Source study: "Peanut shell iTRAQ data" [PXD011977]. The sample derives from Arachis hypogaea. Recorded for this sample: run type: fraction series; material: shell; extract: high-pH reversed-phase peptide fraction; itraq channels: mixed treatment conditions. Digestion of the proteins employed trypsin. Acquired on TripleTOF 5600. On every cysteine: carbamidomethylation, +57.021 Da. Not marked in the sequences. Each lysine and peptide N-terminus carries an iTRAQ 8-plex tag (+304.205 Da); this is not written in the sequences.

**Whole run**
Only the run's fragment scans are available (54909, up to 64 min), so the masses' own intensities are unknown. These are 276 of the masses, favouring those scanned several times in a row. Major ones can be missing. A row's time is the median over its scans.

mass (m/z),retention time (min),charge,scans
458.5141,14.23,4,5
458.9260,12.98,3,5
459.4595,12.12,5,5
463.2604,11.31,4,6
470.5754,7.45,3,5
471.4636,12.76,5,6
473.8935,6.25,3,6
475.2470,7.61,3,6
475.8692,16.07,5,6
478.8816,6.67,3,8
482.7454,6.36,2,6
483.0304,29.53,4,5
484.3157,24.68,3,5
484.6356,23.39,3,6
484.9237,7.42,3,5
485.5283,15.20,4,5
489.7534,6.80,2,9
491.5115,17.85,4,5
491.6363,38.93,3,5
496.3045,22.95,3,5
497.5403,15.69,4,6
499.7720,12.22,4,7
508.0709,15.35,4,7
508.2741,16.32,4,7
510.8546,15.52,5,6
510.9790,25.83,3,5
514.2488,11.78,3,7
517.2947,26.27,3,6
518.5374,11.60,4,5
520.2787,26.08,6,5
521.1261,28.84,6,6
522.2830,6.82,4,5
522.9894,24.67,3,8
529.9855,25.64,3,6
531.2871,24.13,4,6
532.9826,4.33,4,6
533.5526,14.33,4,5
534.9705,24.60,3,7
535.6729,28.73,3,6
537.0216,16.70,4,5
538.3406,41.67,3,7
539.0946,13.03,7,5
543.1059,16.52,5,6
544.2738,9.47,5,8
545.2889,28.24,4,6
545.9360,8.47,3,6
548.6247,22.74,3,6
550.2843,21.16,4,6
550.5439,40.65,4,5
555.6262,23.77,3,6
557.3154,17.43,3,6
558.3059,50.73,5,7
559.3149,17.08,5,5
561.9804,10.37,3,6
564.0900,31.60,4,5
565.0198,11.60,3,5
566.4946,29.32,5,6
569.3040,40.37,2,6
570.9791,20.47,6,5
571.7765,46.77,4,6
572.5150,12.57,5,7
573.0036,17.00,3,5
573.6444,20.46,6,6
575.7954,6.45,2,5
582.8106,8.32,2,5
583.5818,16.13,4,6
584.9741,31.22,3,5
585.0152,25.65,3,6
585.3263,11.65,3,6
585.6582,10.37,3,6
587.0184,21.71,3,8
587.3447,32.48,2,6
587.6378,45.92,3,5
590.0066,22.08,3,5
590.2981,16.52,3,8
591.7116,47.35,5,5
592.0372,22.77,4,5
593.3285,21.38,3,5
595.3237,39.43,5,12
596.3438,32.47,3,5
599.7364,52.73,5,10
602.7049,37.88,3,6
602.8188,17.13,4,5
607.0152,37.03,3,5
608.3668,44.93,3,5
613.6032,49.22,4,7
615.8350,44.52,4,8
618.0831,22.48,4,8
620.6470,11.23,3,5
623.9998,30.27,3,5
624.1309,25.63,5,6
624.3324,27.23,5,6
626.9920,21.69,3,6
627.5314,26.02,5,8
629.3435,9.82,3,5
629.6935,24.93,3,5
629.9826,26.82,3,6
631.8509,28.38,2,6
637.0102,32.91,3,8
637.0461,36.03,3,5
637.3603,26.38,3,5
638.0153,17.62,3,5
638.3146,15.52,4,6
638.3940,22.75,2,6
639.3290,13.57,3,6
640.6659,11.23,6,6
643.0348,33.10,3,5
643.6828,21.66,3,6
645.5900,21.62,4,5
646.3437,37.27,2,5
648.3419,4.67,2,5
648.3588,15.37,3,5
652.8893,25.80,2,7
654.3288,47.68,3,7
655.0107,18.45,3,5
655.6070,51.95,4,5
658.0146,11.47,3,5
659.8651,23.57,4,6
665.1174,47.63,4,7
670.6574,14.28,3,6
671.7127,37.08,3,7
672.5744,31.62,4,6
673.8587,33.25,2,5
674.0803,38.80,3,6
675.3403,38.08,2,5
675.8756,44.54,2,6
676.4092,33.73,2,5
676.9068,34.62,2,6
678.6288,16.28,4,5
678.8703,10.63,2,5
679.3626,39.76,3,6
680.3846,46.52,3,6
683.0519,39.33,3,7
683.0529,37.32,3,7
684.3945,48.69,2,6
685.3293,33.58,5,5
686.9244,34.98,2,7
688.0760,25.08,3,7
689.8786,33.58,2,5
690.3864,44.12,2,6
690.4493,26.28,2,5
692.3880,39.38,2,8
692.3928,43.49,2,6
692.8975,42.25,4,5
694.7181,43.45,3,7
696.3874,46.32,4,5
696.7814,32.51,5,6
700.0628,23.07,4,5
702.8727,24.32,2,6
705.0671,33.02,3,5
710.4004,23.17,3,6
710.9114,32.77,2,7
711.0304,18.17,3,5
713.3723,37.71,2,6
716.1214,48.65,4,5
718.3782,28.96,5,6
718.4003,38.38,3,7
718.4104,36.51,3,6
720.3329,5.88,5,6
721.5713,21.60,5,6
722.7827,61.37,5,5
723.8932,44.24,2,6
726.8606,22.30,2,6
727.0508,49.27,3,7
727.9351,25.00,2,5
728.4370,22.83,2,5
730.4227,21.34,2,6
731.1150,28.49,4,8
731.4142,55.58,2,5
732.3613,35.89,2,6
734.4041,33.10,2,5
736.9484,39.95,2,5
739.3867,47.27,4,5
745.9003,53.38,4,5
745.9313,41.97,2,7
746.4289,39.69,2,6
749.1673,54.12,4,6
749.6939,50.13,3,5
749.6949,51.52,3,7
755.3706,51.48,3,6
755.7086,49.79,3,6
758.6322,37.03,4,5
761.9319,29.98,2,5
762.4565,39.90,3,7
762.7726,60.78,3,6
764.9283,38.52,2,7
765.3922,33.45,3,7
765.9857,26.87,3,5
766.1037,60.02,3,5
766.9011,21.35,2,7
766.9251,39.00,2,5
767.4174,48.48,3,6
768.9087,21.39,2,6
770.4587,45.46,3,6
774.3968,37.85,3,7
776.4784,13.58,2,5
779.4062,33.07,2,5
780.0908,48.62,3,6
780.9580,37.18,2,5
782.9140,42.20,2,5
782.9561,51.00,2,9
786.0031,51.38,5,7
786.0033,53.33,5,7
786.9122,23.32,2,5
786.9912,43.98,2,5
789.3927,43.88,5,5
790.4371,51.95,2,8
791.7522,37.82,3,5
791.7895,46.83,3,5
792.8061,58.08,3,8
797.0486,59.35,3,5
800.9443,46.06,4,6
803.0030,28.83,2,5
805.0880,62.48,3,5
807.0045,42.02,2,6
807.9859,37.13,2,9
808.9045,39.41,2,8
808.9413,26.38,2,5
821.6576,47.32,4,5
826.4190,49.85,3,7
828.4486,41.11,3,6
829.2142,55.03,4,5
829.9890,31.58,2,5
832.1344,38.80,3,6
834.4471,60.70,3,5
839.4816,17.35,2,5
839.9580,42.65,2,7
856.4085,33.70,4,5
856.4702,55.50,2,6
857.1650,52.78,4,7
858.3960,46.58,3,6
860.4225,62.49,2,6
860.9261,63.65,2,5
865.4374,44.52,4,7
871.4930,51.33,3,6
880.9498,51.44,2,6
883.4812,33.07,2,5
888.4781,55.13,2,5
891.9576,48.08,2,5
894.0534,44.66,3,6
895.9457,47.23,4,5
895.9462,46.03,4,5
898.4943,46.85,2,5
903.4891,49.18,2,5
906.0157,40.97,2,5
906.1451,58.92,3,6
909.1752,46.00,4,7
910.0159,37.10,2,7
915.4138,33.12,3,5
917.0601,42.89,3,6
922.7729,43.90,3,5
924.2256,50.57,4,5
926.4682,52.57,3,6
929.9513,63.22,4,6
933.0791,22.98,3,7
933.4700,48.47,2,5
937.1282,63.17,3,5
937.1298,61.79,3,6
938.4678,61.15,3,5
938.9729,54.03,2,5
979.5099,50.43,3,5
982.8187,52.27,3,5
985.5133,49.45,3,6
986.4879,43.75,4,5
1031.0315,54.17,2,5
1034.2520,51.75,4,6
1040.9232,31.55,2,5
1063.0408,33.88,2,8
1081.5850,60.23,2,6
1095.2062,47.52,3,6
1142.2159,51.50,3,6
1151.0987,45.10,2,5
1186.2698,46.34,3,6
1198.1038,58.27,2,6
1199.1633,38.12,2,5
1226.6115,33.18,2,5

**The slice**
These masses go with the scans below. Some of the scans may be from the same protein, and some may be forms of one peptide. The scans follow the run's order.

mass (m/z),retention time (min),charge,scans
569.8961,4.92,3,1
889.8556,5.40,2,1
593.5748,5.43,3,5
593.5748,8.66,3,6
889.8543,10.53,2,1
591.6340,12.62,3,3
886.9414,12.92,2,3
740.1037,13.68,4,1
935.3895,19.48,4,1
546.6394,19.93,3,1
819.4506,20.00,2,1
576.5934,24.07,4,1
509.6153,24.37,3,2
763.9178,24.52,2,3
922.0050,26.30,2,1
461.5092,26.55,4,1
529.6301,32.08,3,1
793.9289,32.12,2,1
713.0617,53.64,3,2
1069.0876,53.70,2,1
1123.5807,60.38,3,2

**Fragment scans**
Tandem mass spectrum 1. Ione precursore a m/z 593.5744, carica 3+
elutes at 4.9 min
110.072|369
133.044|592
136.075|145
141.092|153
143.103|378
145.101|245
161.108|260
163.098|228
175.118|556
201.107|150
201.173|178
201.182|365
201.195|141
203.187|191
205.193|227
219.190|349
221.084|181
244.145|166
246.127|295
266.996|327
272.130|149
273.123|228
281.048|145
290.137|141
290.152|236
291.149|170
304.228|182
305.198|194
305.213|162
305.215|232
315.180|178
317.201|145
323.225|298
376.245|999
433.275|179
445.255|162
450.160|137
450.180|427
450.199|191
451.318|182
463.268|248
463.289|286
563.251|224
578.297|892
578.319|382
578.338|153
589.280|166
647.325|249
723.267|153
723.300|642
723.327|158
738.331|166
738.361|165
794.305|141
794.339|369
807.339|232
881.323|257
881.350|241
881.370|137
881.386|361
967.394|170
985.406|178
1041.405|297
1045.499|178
Possible identities:
- ASDCCSACICDR (almost certain, 99%)
Source protein: Bowman-Birk type proteinase inhibitor B-II (DS421_19g657400, A0A6B9V9B1)
Annotation:
  175.118 y1
  290.152 y2
  450.180 y3
  563.251 y4
  723.300 y5
  794.339 y6
  881.370 y7
  1041.405 y8
  376.245 b1
  463.289 b2
  578.319 b3
  738.331 b4
  985.406 b6
  272.130 y2-H2O
  273.123 y2-NH3
  967.394 b6-H2O
  133.044 imm(C(cam))
  305.215 cleaved tag

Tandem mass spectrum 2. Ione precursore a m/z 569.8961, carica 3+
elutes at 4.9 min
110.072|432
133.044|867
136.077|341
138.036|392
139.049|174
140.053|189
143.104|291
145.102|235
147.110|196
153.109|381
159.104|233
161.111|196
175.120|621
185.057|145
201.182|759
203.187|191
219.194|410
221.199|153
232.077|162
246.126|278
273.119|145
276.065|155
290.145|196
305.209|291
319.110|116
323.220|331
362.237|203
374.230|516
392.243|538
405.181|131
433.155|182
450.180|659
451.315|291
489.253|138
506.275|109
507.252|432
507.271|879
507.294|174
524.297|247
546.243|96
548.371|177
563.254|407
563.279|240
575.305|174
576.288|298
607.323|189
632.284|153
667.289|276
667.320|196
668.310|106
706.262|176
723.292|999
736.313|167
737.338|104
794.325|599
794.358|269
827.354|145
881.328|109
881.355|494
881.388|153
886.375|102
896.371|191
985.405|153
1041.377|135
Relative to scan 1, this peptide measures about 71.03 Da lighter. Recurring here: that scan's y1, y2, y3, y4, y5, y6 and y7. Shifted by that mass: that scan's b2 to 392.243 (b1 here), b3 to 507.271 (b2 here).
Possible identities:
- SDCCSACICDR (almost certain, 99%)
Source protein: Bowman-Birk type proteinase inhibitor B-II (DS421_19g657400, A0A6B9V9B1)
Annotation:
  175.120 y1
  290.145 y2
  450.180 y3
  563.254 y4
  723.292 y5
  794.325 y6
  881.355 y7
  1041.377 y8
  392.243 b1
  507.271 b2
  985.405 b6
  273.119 y2-NH3
  433.155 y3-NH3
  546.243 y4-NH3
  706.262 y5-NH3
  489.253 b2-H2O
  896.371 b5-H2O
  133.044 imm(C(cam))

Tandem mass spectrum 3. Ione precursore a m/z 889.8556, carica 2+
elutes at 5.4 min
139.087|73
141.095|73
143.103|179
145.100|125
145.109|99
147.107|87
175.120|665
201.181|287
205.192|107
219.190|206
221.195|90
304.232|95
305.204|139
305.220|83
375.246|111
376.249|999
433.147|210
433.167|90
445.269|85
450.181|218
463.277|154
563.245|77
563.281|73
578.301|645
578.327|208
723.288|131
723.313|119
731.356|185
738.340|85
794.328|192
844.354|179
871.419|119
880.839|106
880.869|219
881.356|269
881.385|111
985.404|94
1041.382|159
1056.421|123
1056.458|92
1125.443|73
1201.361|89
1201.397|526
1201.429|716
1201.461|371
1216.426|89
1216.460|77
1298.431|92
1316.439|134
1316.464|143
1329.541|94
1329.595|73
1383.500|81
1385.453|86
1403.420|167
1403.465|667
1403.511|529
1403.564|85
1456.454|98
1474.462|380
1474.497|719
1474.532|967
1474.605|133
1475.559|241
Same neutral mass as scan 1, at another charge. The peaks in common include that scan's b4, b6, y1, y3, y5, y6, y7 and y8.
Possible identities:
- ASDCCSACICDR (almost certain, 99%)
Source protein: Bowman-Birk type proteinase inhibitor B-II (DS421_19g657400, A0A6B9V9B1)
Annotation:
  175.120 y1
  450.181 y3
  723.288 y5
  794.328 y6
  881.356 y7
  1041.382 y8
  1201.429 y9
  1316.439 y10
  1403.465 y11
  376.249 b1
  463.277 b2
  578.301 b3
  738.340 b4
  985.404 b6
  1056.421 b7
  1216.460 b8
  1329.541 b9
  433.147 y3-NH3
  1298.431 y10-H2O
  1385.453 y11-H2O
  445.269 b2-H2O
  880.869 precursor-H2O²⁺

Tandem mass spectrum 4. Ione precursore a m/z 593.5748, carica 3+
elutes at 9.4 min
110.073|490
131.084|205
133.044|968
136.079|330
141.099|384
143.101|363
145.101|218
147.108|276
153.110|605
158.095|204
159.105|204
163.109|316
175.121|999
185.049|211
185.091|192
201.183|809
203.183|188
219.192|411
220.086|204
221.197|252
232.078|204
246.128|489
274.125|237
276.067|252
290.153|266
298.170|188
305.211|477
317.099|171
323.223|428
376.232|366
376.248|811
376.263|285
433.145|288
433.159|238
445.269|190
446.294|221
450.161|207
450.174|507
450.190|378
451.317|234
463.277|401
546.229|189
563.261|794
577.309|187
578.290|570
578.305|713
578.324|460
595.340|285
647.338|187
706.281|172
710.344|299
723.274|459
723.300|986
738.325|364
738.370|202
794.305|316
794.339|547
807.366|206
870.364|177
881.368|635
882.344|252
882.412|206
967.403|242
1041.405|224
The same precursor as scan 1, but 4 min later. The peaks in common include that scan's b4, y1, y3, y4, y5, y6, y7 and y8.
Possible identities:
- ASDCCSACICDR (almost certain, 99%)
Source protein: Bowman-Birk type proteinase inhibitor B-II (DS421_19g657400, A0A6B9V9B1)
Annotation:
  175.121 y1
  450.174 y3
  563.261 y4
  723.300 y5
  794.339 y6
  881.368 y7
  1041.405 y8
  376.248 b1
  463.277 b2
  578.305 b3
  738.325 b4
  158.095 y1-NH3
  433.145 y3-NH3
  546.229 y4-NH3
  445.269 b2-H2O
  967.403 b6-H2O
  710.344 a4
  133.044 imm(C(cam))
  305.211 cleaved tag

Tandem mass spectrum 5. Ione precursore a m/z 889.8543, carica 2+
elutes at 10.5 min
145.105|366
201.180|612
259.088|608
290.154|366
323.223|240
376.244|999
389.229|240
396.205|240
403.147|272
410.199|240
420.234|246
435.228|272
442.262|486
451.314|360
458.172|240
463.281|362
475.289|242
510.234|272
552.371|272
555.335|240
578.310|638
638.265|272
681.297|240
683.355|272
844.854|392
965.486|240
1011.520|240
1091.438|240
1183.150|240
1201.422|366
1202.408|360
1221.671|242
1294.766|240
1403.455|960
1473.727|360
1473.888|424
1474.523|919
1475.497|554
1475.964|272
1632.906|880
Possible identities:
- ASDCCSACICDR (about even, 45%)
- something else (about even, 55%)
Source protein: Bowman-Birk type proteinase inhibitor B-II (DS421_19g657400, A0A6B9V9B1), if the peptide is right
Annotation:
  1201.422 y9
  1403.455 y11
  376.244 b1
  463.281 b2
  578.310 b3

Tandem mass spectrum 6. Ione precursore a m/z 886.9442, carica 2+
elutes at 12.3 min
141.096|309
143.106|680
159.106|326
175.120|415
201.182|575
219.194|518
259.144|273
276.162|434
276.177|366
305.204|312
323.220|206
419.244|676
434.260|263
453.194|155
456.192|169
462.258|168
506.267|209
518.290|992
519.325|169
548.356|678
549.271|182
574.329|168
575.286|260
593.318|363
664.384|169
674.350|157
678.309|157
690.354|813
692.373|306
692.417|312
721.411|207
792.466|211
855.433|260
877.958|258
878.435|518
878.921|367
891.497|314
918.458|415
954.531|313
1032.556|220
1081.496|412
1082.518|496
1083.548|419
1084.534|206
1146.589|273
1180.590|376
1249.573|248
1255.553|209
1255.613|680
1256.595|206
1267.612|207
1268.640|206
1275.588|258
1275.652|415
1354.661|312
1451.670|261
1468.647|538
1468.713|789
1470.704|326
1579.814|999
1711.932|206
Possible identities:
- NSSVYVEGDIETR (almost certain, 99%)
Source protein: Single-stranded DNA-binding protein (Ahy_A02g007483, A0A445ED05)
Annotation:
  175.120 y1
  276.162 y2
  518.290 y4
  690.354 y6
  918.458 y8
  1081.496 y9
  1180.590 y10
  1267.612 y11
  1354.661 y12
  593.318 b3
  954.531 b6
  1083.548 b7
  1255.613 b9
  259.144 y2-NH3
  877.958 precursor-H2O²⁺
  878.435 precursor-NH3²⁺

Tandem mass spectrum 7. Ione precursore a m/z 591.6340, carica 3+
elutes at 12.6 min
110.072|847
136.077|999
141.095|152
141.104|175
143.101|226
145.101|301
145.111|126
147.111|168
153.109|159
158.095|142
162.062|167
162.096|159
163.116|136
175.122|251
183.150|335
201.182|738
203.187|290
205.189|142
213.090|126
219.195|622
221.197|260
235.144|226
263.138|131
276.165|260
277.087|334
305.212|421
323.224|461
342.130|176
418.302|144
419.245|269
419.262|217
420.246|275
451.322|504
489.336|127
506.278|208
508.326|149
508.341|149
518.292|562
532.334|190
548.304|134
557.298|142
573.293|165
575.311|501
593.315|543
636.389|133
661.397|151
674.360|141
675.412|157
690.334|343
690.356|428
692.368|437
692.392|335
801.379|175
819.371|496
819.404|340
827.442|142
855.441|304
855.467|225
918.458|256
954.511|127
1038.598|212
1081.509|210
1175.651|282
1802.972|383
The same neutral mass as scan 6, at another charge and at about the same time. The peaks in common include that scan's b3, b6, y1, y2, y4, y8 and y9.
Possible identities:
- NSSVYVEGDIETR (almost certain, 99%)
Source protein: Single-stranded DNA-binding protein (Ahy_A02g007483, A0A445ED05)
Annotation:
  175.122 y1
  276.165 y2
  518.292 y4
  690.334 y6
  819.371 y7
  918.458 y8
  1081.509 y9
  419.262 b1
  506.278 b2
  593.315 b3
  692.392 b4
  855.441 b5
  954.511 b6
  158.095 y1-NH3
  801.379 y7-H2O
  575.311 b3-H2O
  674.360 b4-H2O
  136.077 imm(Y)
  305.212 cleaved tag

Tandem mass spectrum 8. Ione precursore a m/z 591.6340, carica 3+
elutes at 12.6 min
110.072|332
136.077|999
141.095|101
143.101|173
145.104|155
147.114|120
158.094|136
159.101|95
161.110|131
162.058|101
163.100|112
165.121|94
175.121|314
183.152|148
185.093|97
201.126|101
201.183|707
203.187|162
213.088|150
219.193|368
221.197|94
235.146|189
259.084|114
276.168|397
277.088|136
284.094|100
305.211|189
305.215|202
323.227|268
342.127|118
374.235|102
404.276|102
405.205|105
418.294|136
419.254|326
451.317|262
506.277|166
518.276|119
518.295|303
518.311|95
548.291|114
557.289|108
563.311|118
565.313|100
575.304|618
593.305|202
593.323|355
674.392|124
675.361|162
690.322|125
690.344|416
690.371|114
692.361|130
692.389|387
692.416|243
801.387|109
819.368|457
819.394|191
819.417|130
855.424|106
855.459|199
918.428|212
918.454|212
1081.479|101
Same precursor as scan 7 and at about the same time. Shared peaks include scan 7's b3, b4, b5, y1, y2, y4, y6 and y8.
Possible identities:
- NSSVYVEGDIETR (almost certain, 99%)
Source protein: Single-stranded DNA-binding protein (Ahy_A02g007483, A0A445ED05)
Annotation:
  175.121 y1
  276.168 y2
  405.205 y3
  518.295 y4
  690.344 y6
  819.394 y7
  918.454 y8
  419.254 b1
  593.323 b3
  692.389 b4
  855.459 b5
  158.094 y1-NH3
  801.387 y7-H2O
  575.304 b3-H2O
  675.361 b4-NH3
  136.077 imm(Y)
  305.215 cleaved tag

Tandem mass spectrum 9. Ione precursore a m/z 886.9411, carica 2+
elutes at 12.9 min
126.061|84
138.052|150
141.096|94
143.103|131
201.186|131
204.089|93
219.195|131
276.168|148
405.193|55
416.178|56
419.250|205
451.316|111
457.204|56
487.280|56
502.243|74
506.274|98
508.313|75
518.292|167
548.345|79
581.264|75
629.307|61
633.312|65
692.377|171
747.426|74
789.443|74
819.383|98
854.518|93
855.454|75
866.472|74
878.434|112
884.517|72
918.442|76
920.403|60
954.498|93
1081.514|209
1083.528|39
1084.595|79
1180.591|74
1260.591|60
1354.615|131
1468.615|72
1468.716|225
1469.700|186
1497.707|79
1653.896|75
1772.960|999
The same precursor as scan 6. Shared peaks include scan 6's y2, y4, y8, y9 and y10.
Possible identities:
- NSSVYVEGDIETR (almost certain, 99%)
Source protein: Single-stranded DNA-binding protein (Ahy_A02g007483, A0A445ED05)
Annotation:
  276.168 y2
  518.292 y4
  633.312 y5
  819.383 y7
  918.442 y8
  1081.514 y9
  1180.591 y10
  419.250 b1
  692.377 b4
  855.454 b5
  878.434 precursor-NH3²⁺

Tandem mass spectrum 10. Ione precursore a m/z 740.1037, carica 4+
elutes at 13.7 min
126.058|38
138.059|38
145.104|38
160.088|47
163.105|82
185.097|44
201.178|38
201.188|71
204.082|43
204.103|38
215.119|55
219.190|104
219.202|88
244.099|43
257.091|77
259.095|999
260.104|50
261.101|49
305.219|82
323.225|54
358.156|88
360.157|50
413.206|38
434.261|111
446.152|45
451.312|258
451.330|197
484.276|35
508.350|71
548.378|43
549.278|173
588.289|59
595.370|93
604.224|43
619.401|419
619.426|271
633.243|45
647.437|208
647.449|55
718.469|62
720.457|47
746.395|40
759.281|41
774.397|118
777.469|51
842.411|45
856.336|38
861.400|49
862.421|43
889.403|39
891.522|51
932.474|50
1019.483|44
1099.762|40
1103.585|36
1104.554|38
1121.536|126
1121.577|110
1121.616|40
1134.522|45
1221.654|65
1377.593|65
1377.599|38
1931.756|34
Possible identities:
- EN[Deamidated]GPASASDQDVAMTDACNAPVK (highly likely, 90%)
Source protein: TBCC domain-containing protein 1 (Ahy_A06g026663, A0A445CL94)
Annotation:
  451.312 y1
  647.437 y3
  718.469 y4
  434.261 b1
  549.278 b2
  774.397 b5
  932.474 b7
  1019.483 b8
  1134.522 b9
  1377.599 b11
  588.289 b3-H2O
  746.395 a5
  446.152 int. SDQD

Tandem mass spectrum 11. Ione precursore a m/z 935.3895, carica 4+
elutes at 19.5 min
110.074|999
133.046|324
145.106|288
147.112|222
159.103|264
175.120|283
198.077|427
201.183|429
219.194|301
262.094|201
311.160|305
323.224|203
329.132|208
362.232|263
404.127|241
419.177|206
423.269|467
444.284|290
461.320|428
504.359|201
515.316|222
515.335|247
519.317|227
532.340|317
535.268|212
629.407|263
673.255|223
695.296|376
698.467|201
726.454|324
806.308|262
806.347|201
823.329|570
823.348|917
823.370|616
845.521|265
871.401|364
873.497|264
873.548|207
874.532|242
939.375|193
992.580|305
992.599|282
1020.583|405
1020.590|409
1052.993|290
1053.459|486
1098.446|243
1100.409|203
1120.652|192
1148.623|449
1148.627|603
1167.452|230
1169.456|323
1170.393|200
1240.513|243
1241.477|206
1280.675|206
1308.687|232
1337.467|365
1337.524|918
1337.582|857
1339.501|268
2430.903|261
Possible identities:
- RAPPFFQCTCGDTFDHCPAACN[Deamidated]QCVCTR (highly likely, 95%)
Source protein: Bowman-Birk type proteinase inhibitor B-II (DS421_19g657400, A0A6B9V9B1)
Annotation:
  175.120 y1
  535.268 y4
  695.296 y5
  823.348 y6
  1169.456 y9
  1337.524 y11
  2430.903 y20
  461.320 b1
  532.340 b2
  629.407 b3
  726.454 b4
  1020.590 b6
  1308.687 b8
  871.401 b12²⁺
  1052.993 b15²⁺
  419.177 y3-NH3
  515.316 b2-NH3
  504.359 a2
  698.467 a4
  992.599 a6
  404.127 int. CN[Deamidated]Q
  110.074 imm(H)

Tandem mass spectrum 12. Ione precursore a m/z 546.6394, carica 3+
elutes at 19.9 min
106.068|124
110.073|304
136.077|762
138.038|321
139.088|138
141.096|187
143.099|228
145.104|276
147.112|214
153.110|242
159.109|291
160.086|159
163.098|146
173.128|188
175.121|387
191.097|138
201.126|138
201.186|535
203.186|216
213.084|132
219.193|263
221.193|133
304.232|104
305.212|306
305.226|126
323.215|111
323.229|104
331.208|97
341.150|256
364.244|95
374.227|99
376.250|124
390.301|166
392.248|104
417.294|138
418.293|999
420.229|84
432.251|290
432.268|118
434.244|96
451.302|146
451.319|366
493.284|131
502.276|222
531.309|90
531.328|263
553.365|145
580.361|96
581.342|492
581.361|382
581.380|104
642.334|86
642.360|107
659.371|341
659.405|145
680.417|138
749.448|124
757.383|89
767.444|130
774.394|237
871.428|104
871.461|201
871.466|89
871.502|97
Possible identities:
- LYVSPDQVTVGR (almost certain, 99%)
Source protein: MACPF domain-containing protein (Ahy_B10g100554, A0A444WX44)
Annotation:
  175.121 y1
  331.208 y3
  432.251 y4
  531.328 y5
  659.371 y6
  871.461 y8
  418.293 b1
  581.361 b2
  680.417 b3
  642.360 y6-NH3
  757.383 y7-NH3
  749.448 b4-H2O
  390.301 a1
  553.365 a2
  136.077 imm(Y)
  305.212 cleaved tag

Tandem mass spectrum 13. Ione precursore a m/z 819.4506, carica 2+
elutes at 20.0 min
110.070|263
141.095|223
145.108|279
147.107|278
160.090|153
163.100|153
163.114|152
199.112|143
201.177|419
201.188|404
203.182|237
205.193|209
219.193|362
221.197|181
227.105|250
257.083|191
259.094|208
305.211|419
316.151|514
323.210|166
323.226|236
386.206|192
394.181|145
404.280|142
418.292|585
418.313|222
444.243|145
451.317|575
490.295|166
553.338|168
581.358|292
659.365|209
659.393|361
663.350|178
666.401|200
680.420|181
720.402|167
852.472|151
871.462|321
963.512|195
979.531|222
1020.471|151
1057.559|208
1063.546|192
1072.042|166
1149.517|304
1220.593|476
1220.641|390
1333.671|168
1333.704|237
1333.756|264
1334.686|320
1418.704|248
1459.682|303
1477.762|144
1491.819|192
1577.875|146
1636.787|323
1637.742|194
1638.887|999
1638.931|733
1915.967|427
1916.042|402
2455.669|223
Same neutral mass as scan 12, in a different charge state and at about the same time. The peaks in common include that scan's b1, b2, b3 and y8.
Possible identities:
- LYVSPDQVTVGR (highly likely, 90%)
Source protein: MACPF domain-containing protein (Ahy_B10g100554, A0A444WX44)
Annotation:
  659.393 y6
  871.462 y8
  1057.559 y10
  1220.641 y11
  418.292 b1
  581.358 b2
  680.420 b3
  979.531 b6
  305.211 cleaved tag

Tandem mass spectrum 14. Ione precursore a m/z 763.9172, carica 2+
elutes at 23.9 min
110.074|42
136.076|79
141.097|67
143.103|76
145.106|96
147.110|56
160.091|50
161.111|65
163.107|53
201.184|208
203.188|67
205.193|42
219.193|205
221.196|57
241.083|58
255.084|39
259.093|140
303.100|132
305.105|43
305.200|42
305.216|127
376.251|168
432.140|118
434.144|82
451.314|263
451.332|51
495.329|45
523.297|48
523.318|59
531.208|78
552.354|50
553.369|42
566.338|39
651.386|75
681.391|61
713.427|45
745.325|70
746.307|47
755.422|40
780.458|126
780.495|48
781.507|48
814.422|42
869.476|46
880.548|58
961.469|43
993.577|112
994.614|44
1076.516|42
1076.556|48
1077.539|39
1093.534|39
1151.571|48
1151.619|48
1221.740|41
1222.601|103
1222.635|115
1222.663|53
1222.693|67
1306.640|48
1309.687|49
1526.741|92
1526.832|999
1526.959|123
Possible identities:
- AFQYFDK (almost certain, 99%)
Source protein: non-specific serine/threonine protein kinase (Ahy_A04g021220, A0A445DJR0)
Annotation:
  451.314 y1
  566.338 y2
  713.427 y3
  1151.619 y6
  376.251 b1
  523.318 b2
  651.386 b3
  1076.516 b6
  495.329 a2
  755.422 precursor-NH3²⁺
  136.076 imm(Y)
  305.216 cleaved tag

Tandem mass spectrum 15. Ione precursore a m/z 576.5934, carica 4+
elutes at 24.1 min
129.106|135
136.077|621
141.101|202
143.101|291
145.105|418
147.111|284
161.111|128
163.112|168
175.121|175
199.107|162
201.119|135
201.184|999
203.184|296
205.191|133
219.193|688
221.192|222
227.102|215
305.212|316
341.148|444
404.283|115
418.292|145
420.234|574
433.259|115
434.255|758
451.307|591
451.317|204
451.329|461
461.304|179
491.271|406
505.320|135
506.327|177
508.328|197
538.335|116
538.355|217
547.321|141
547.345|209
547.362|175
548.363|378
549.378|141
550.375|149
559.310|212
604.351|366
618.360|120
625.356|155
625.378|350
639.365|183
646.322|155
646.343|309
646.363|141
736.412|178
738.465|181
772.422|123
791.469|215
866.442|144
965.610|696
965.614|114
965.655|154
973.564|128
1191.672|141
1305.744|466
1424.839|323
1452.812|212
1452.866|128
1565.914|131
Possible identities:
- DLKPENFLLSSK (almost certain, 99%)
Source protein: non-specific serine/threonine protein kinase (Ahy_A04g021220, A0A445DJR0)
Annotation:
  451.317 y1
  538.355 y2
  625.378 y3
  738.465 y4
  420.234 b1
  965.614 b3
  1305.744 b6
  1452.812 b7
  1565.914 b8
  505.320 a2
  305.212 cleaved tag

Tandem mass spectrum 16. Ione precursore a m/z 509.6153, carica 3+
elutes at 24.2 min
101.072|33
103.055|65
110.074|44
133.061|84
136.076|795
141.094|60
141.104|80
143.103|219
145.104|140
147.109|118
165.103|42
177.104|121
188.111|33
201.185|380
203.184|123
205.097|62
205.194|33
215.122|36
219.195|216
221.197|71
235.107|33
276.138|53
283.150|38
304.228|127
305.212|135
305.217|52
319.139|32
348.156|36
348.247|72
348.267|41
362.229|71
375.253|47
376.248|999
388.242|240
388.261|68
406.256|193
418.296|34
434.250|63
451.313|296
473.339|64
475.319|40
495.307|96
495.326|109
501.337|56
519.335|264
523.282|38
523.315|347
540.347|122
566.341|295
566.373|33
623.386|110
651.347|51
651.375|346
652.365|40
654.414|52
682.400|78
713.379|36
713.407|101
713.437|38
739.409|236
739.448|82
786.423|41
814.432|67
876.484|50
Same neutral mass as scan 14, in a different charge state and at about the same time. Recurring here: scan 14's b1, b2, b3, y1 and y2.
Possible identities:
- AFQYFDK (almost certain, 99%)
Source protein: non-specific serine/threonine protein kinase (Ahy_A04g021220, A0A445DJR0)
Annotation:
  451.313 y1
  566.341 y2
  713.407 y3
  876.484 y4
  376.248 b1
  523.315 b2
  651.375 b3
  814.432 b4
  348.247 a1
  495.326 a2
  623.386 a3
  136.076 imm(Y)
  305.212 cleaved tag

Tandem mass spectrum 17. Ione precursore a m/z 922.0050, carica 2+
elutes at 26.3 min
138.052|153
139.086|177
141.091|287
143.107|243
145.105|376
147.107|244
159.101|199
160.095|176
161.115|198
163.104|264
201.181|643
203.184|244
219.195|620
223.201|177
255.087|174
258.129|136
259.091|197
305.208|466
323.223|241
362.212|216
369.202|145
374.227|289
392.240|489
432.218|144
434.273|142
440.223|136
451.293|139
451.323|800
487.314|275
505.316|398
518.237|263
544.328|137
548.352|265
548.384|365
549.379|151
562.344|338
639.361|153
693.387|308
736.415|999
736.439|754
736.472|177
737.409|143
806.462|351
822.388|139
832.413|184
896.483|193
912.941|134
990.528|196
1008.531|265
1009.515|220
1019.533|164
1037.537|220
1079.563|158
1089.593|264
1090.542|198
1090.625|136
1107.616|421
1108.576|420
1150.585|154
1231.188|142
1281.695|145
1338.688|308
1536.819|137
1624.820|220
Possible identities:
- SIGMIDSVPGMK (almost certain, 99%)
Source protein: Thiamine thiazole synthase, chloroplastic (THI1, A0A445A495)
Annotation:
  451.323 y1
  736.439 y4
  1281.695 y9
  1338.688 y10
  392.240 b1
  562.344 b3
  693.387 b4
  806.462 b5
  1008.531 b7
  1107.616 b8
  1019.533 y7-H2O
  487.314 b2-H2O
  990.528 b7-H2O
  1089.593 b8-H2O

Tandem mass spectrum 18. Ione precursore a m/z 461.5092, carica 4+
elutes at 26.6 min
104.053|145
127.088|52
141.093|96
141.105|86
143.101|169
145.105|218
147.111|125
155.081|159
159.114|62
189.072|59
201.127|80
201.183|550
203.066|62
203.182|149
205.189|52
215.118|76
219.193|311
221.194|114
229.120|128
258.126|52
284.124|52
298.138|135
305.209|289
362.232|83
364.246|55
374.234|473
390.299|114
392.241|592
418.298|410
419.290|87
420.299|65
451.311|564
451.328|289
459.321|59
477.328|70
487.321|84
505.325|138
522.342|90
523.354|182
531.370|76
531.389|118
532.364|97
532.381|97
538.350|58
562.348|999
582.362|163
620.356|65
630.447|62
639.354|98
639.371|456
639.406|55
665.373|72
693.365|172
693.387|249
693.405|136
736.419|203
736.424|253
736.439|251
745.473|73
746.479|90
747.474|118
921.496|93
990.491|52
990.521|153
The same neutral mass as scan 17, in a different charge state and at about the same time. Shared peaks include that scan's b1, b3, b4, y1 and y4.
Possible identities:
- SIGMIDSVPGMK (almost certain, 99%)
Source protein: Thiamine thiazole synthase, chloroplastic (THI1, A0A445A495)
Annotation:
  451.311 y1
  582.362 y2
  639.371 y3
  736.439 y4
  392.241 b1
  505.325 b2
  562.348 b3
  693.387 b4
  921.496 b6
  487.321 b2-H2O
  990.521 b7-H2O
  364.246 a1
  477.328 a2
  104.053 imm(M)
  305.209 cleaved tag

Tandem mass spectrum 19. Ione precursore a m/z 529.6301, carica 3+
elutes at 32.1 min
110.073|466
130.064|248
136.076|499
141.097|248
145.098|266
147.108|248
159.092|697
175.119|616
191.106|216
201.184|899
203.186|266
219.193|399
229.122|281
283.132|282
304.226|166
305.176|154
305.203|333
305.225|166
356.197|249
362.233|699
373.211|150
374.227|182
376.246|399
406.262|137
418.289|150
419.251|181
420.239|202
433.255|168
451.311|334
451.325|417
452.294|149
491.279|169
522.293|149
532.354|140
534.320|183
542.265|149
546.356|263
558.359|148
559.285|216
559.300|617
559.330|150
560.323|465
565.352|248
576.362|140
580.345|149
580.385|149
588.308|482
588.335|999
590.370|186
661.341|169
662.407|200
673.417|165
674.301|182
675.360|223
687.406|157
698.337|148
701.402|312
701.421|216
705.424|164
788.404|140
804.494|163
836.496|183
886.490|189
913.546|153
Possible identities:
- GPEIVIDWPTR (highly likely, 85%)
- something else (less likely, 15%)
Source protein: Protein kinase domain-containing protein (Ahy_B02g061362, A0A445AKR3)
Annotation:
  175.119 y1
  559.300 y4
  886.490 y7
  362.233 b1
  588.335 b3
  701.421 b4
  356.197 y3-NH3
  542.265 y4-NH3
  491.279 y8-H2O²⁺
  159.092 imm(W)

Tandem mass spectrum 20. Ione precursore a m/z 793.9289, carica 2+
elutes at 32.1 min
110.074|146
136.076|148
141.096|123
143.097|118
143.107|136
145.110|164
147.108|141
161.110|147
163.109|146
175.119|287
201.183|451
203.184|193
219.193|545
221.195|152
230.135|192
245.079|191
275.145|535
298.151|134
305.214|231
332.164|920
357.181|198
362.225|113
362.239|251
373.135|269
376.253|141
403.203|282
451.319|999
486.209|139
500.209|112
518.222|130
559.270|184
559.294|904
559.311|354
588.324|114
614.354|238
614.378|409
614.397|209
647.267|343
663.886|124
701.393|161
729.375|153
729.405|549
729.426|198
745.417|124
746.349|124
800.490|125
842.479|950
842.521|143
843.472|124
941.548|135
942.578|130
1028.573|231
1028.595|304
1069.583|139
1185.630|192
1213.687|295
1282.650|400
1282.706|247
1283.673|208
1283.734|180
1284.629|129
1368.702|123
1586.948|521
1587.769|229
The same neutral mass as scan 19, in a different charge state and at about the same time. The peaks in common include that scan's b1, b3, y1 and y4.
Possible identities:
- GPEIVIDWPTR (highly likely, 90%)
Source protein: Protein kinase domain-containing protein (Ahy_B02g061362, A0A445AKR3)
Annotation:
  175.119 y1
  559.294 y4
  362.239 b1
  588.324 b3
  800.490 b5
  1028.595 b7
  305.214 cleaved tag

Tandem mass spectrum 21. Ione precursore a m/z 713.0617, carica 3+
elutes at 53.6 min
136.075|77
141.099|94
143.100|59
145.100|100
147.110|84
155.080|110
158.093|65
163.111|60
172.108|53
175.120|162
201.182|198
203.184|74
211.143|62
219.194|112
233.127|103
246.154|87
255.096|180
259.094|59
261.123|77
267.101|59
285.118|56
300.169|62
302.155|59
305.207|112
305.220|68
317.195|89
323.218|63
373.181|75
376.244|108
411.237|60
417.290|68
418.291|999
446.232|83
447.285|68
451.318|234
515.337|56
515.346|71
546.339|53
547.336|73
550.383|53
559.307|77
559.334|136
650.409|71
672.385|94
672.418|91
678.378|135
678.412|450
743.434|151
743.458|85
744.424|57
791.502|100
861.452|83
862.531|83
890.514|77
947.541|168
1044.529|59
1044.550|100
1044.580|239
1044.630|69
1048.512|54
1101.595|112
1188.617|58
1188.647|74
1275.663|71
Possible identities:
- LPYLASSGPGFALLEAAR (almost certain, 99%)
Source protein: Haloalkane dehalogenase (Ahy_B09g094671, A0A444XC47)
Annotation:
  175.120 y1
  246.154 y2
  317.195 y3
  446.232 y4
  743.434 y7
  890.514 y8
  947.541 y9
  1044.580 y10
  1101.595 y11
  1188.647 y12
  1275.663 y13
  418.291 b1
  515.346 b2
  678.412 b3
  791.502 b4
  862.531 b5
  158.093 y1-NH3
  300.169 y3-NH3
  650.409 a3
  155.080 int. GP
  233.127 int. PY-CO
  261.123 int. PY
  136.075 imm(Y)

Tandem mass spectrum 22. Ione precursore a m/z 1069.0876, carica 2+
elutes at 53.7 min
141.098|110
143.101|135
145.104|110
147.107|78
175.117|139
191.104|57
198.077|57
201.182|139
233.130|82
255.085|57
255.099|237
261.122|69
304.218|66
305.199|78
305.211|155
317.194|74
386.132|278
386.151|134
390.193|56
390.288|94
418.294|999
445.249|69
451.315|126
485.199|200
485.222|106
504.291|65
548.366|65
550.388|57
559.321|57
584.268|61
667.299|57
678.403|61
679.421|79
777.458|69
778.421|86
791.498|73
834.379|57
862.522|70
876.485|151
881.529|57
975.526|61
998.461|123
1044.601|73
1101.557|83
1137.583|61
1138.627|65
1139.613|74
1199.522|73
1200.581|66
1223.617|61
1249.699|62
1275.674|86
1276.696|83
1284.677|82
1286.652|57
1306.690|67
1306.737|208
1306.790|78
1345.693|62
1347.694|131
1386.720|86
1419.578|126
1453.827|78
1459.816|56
The same neutral mass as scan 21, in a different charge state and at about the same time. The peaks in common include that scan's b1, b3, b4, b5, y1, y3, y10 and y13.
Possible identities:
- LPYLASSGPGFALLEAAR (highly likely, 90%)
Source protein: Haloalkane dehalogenase (Ahy_B09g094671, A0A444XC47)
Annotation:
  175.117 y1
  317.194 y3
  559.321 y5
  1044.601 y10
  1275.674 y13
  1459.816 y15
  418.294 b1
  678.403 b3
  791.498 b4
  862.522 b5
  305.211 cleaved tag

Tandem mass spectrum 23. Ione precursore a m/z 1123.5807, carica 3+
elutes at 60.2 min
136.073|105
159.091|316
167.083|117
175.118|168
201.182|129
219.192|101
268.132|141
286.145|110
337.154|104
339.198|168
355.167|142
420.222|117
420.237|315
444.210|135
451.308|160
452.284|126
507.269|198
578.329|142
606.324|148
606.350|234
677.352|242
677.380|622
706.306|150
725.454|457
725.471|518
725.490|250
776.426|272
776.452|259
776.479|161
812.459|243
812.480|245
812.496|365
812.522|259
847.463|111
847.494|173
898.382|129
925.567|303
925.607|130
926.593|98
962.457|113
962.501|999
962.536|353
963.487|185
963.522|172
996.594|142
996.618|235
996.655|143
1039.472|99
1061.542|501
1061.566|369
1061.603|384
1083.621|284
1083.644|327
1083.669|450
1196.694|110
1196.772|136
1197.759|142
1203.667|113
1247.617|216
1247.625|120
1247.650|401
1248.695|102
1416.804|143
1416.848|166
Possible identities:
- DSVAVADVWPSTSAFDGYLSALSPLQLVR (almost certain, 99%)
Source protein: TBCC domain-containing protein 1 (Ahy_A06g026663, A0A445CL94)
Annotation:
  175.118 y1
  725.471 y6
  812.496 y7
  925.567 y8
  996.618 y9
  1083.644 y10
  1416.804 y13
  420.237 b1
  507.269 b2
  606.350 b3
  677.380 b4
  776.452 b5
  847.494 b6
  962.501 b7
  1061.566 b8
  1247.650 b9
  444.210 int. PSTSA
  452.284 int. PLQL
  136.073 imm(Y)
  159.091 imm(W)

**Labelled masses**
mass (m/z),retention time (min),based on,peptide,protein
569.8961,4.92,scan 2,SDCCSACICDR,Bowman-Birk type proteinase inhibitor B-II (A0A6B9V9B1)
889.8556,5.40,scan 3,ASDCCSACICDR,Bowman-Birk type proteinase inhibitor B-II (A0A6B9V9B1)
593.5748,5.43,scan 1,ASDCCSACICDR,Bowman-Birk type proteinase inhibitor B-II (A0A6B9V9B1)
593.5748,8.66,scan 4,ASDCCSACICDR,Bowman-Birk type proteinase inhibitor B-II (A0A6B9V9B1)
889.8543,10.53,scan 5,ASDCCSACICDR (only a guess),"Bowman-Birk type proteinase inhibitor B-II (A0A6B9V9B1), if the peptide is right"
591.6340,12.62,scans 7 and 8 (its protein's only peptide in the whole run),NSSVYVEGDIETR,Single-stranded DNA-binding protein (A0A445ED05) (rests on one peptide)
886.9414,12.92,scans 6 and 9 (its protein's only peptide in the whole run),NSSVYVEGDIETR,Single-stranded DNA-binding protein (A0A445ED05) (rests on one peptide)
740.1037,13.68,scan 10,EN[Deamidated]GPASASDQDVAMTDACNAPVK,TBCC domain-containing protein 1 (A0A445CL94)
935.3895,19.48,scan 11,RAPPFFQCTCGDTFDHCPAACN[Deamidated]QCVCTR,Bowman-Birk type proteinase inhibitor B-II (A0A6B9V9B1)
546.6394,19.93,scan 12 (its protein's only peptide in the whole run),LYVSPDQVTVGR,MACPF domain-containing protein (A0A444WX44) (rests on one peptide)
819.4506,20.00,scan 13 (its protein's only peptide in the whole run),LYVSPDQVTVGR,MACPF domain-containing protein (A0A444WX44) (rests on one peptide)
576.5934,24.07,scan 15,DLKPENFLLSSK,non-specific serine/threonine protein kinase (A0A445DJR0)
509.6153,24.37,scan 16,AFQYFDK,non-specific serine/threonine protein kinase (A0A445DJR0)
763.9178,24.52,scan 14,AFQYFDK,non-specific serine/threonine protein kinase (A0A445DJR0)
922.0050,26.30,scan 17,SIGMIDSVPGMK,THI1
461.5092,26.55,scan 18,SIGMIDSVPGMK,THI1
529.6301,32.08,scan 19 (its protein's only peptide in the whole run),GPEIVIDWPTR,Protein kinase domain-containing protein (A0A445AKR3) (rests on one peptide)
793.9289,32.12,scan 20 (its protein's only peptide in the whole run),GPEIVIDWPTR,Protein kinase domain-containing protein (A0A445AKR3) (rests on one peptide)
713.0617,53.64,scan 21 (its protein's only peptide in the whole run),LPYLASSGPGFALLEAAR,Haloalkane dehalogenase (A0A444XC47) (rests on one peptide)
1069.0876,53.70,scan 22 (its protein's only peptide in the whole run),LPYLASSGPGFALLEAAR,Haloalkane dehalogenase (A0A444XC47) (rests on one peptide)
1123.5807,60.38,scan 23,DSVAVADVWPSTSAFDGYLSALSPLQLVR,TBCC domain-containing protein 1 (A0A445CL94)

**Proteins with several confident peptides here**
- Scans 1, 2, 3, 4 and 11: 3 peptides of Bowman-Birk type proteinase inhibitor B-II (DS421_19g657400, A0A6B9V9B1). These scans cover residues 52-91 of its 113 residues. Scan 5 may belong here too.
- Scans 10 and 23: 2 peptides of TBCC domain-containing protein 1 (Ahy_A06g026663, A0A445CL94). These scans cover residues 126-154 and 271-293 of its 556 residues.
- Scans 14, 15 and 16: 2 peptides of non-specific serine/threonine protein kinase (Ahy_A04g021220, A0A445DJR0). These scans cover residues 211-222 and 468-474 of its 535 residues.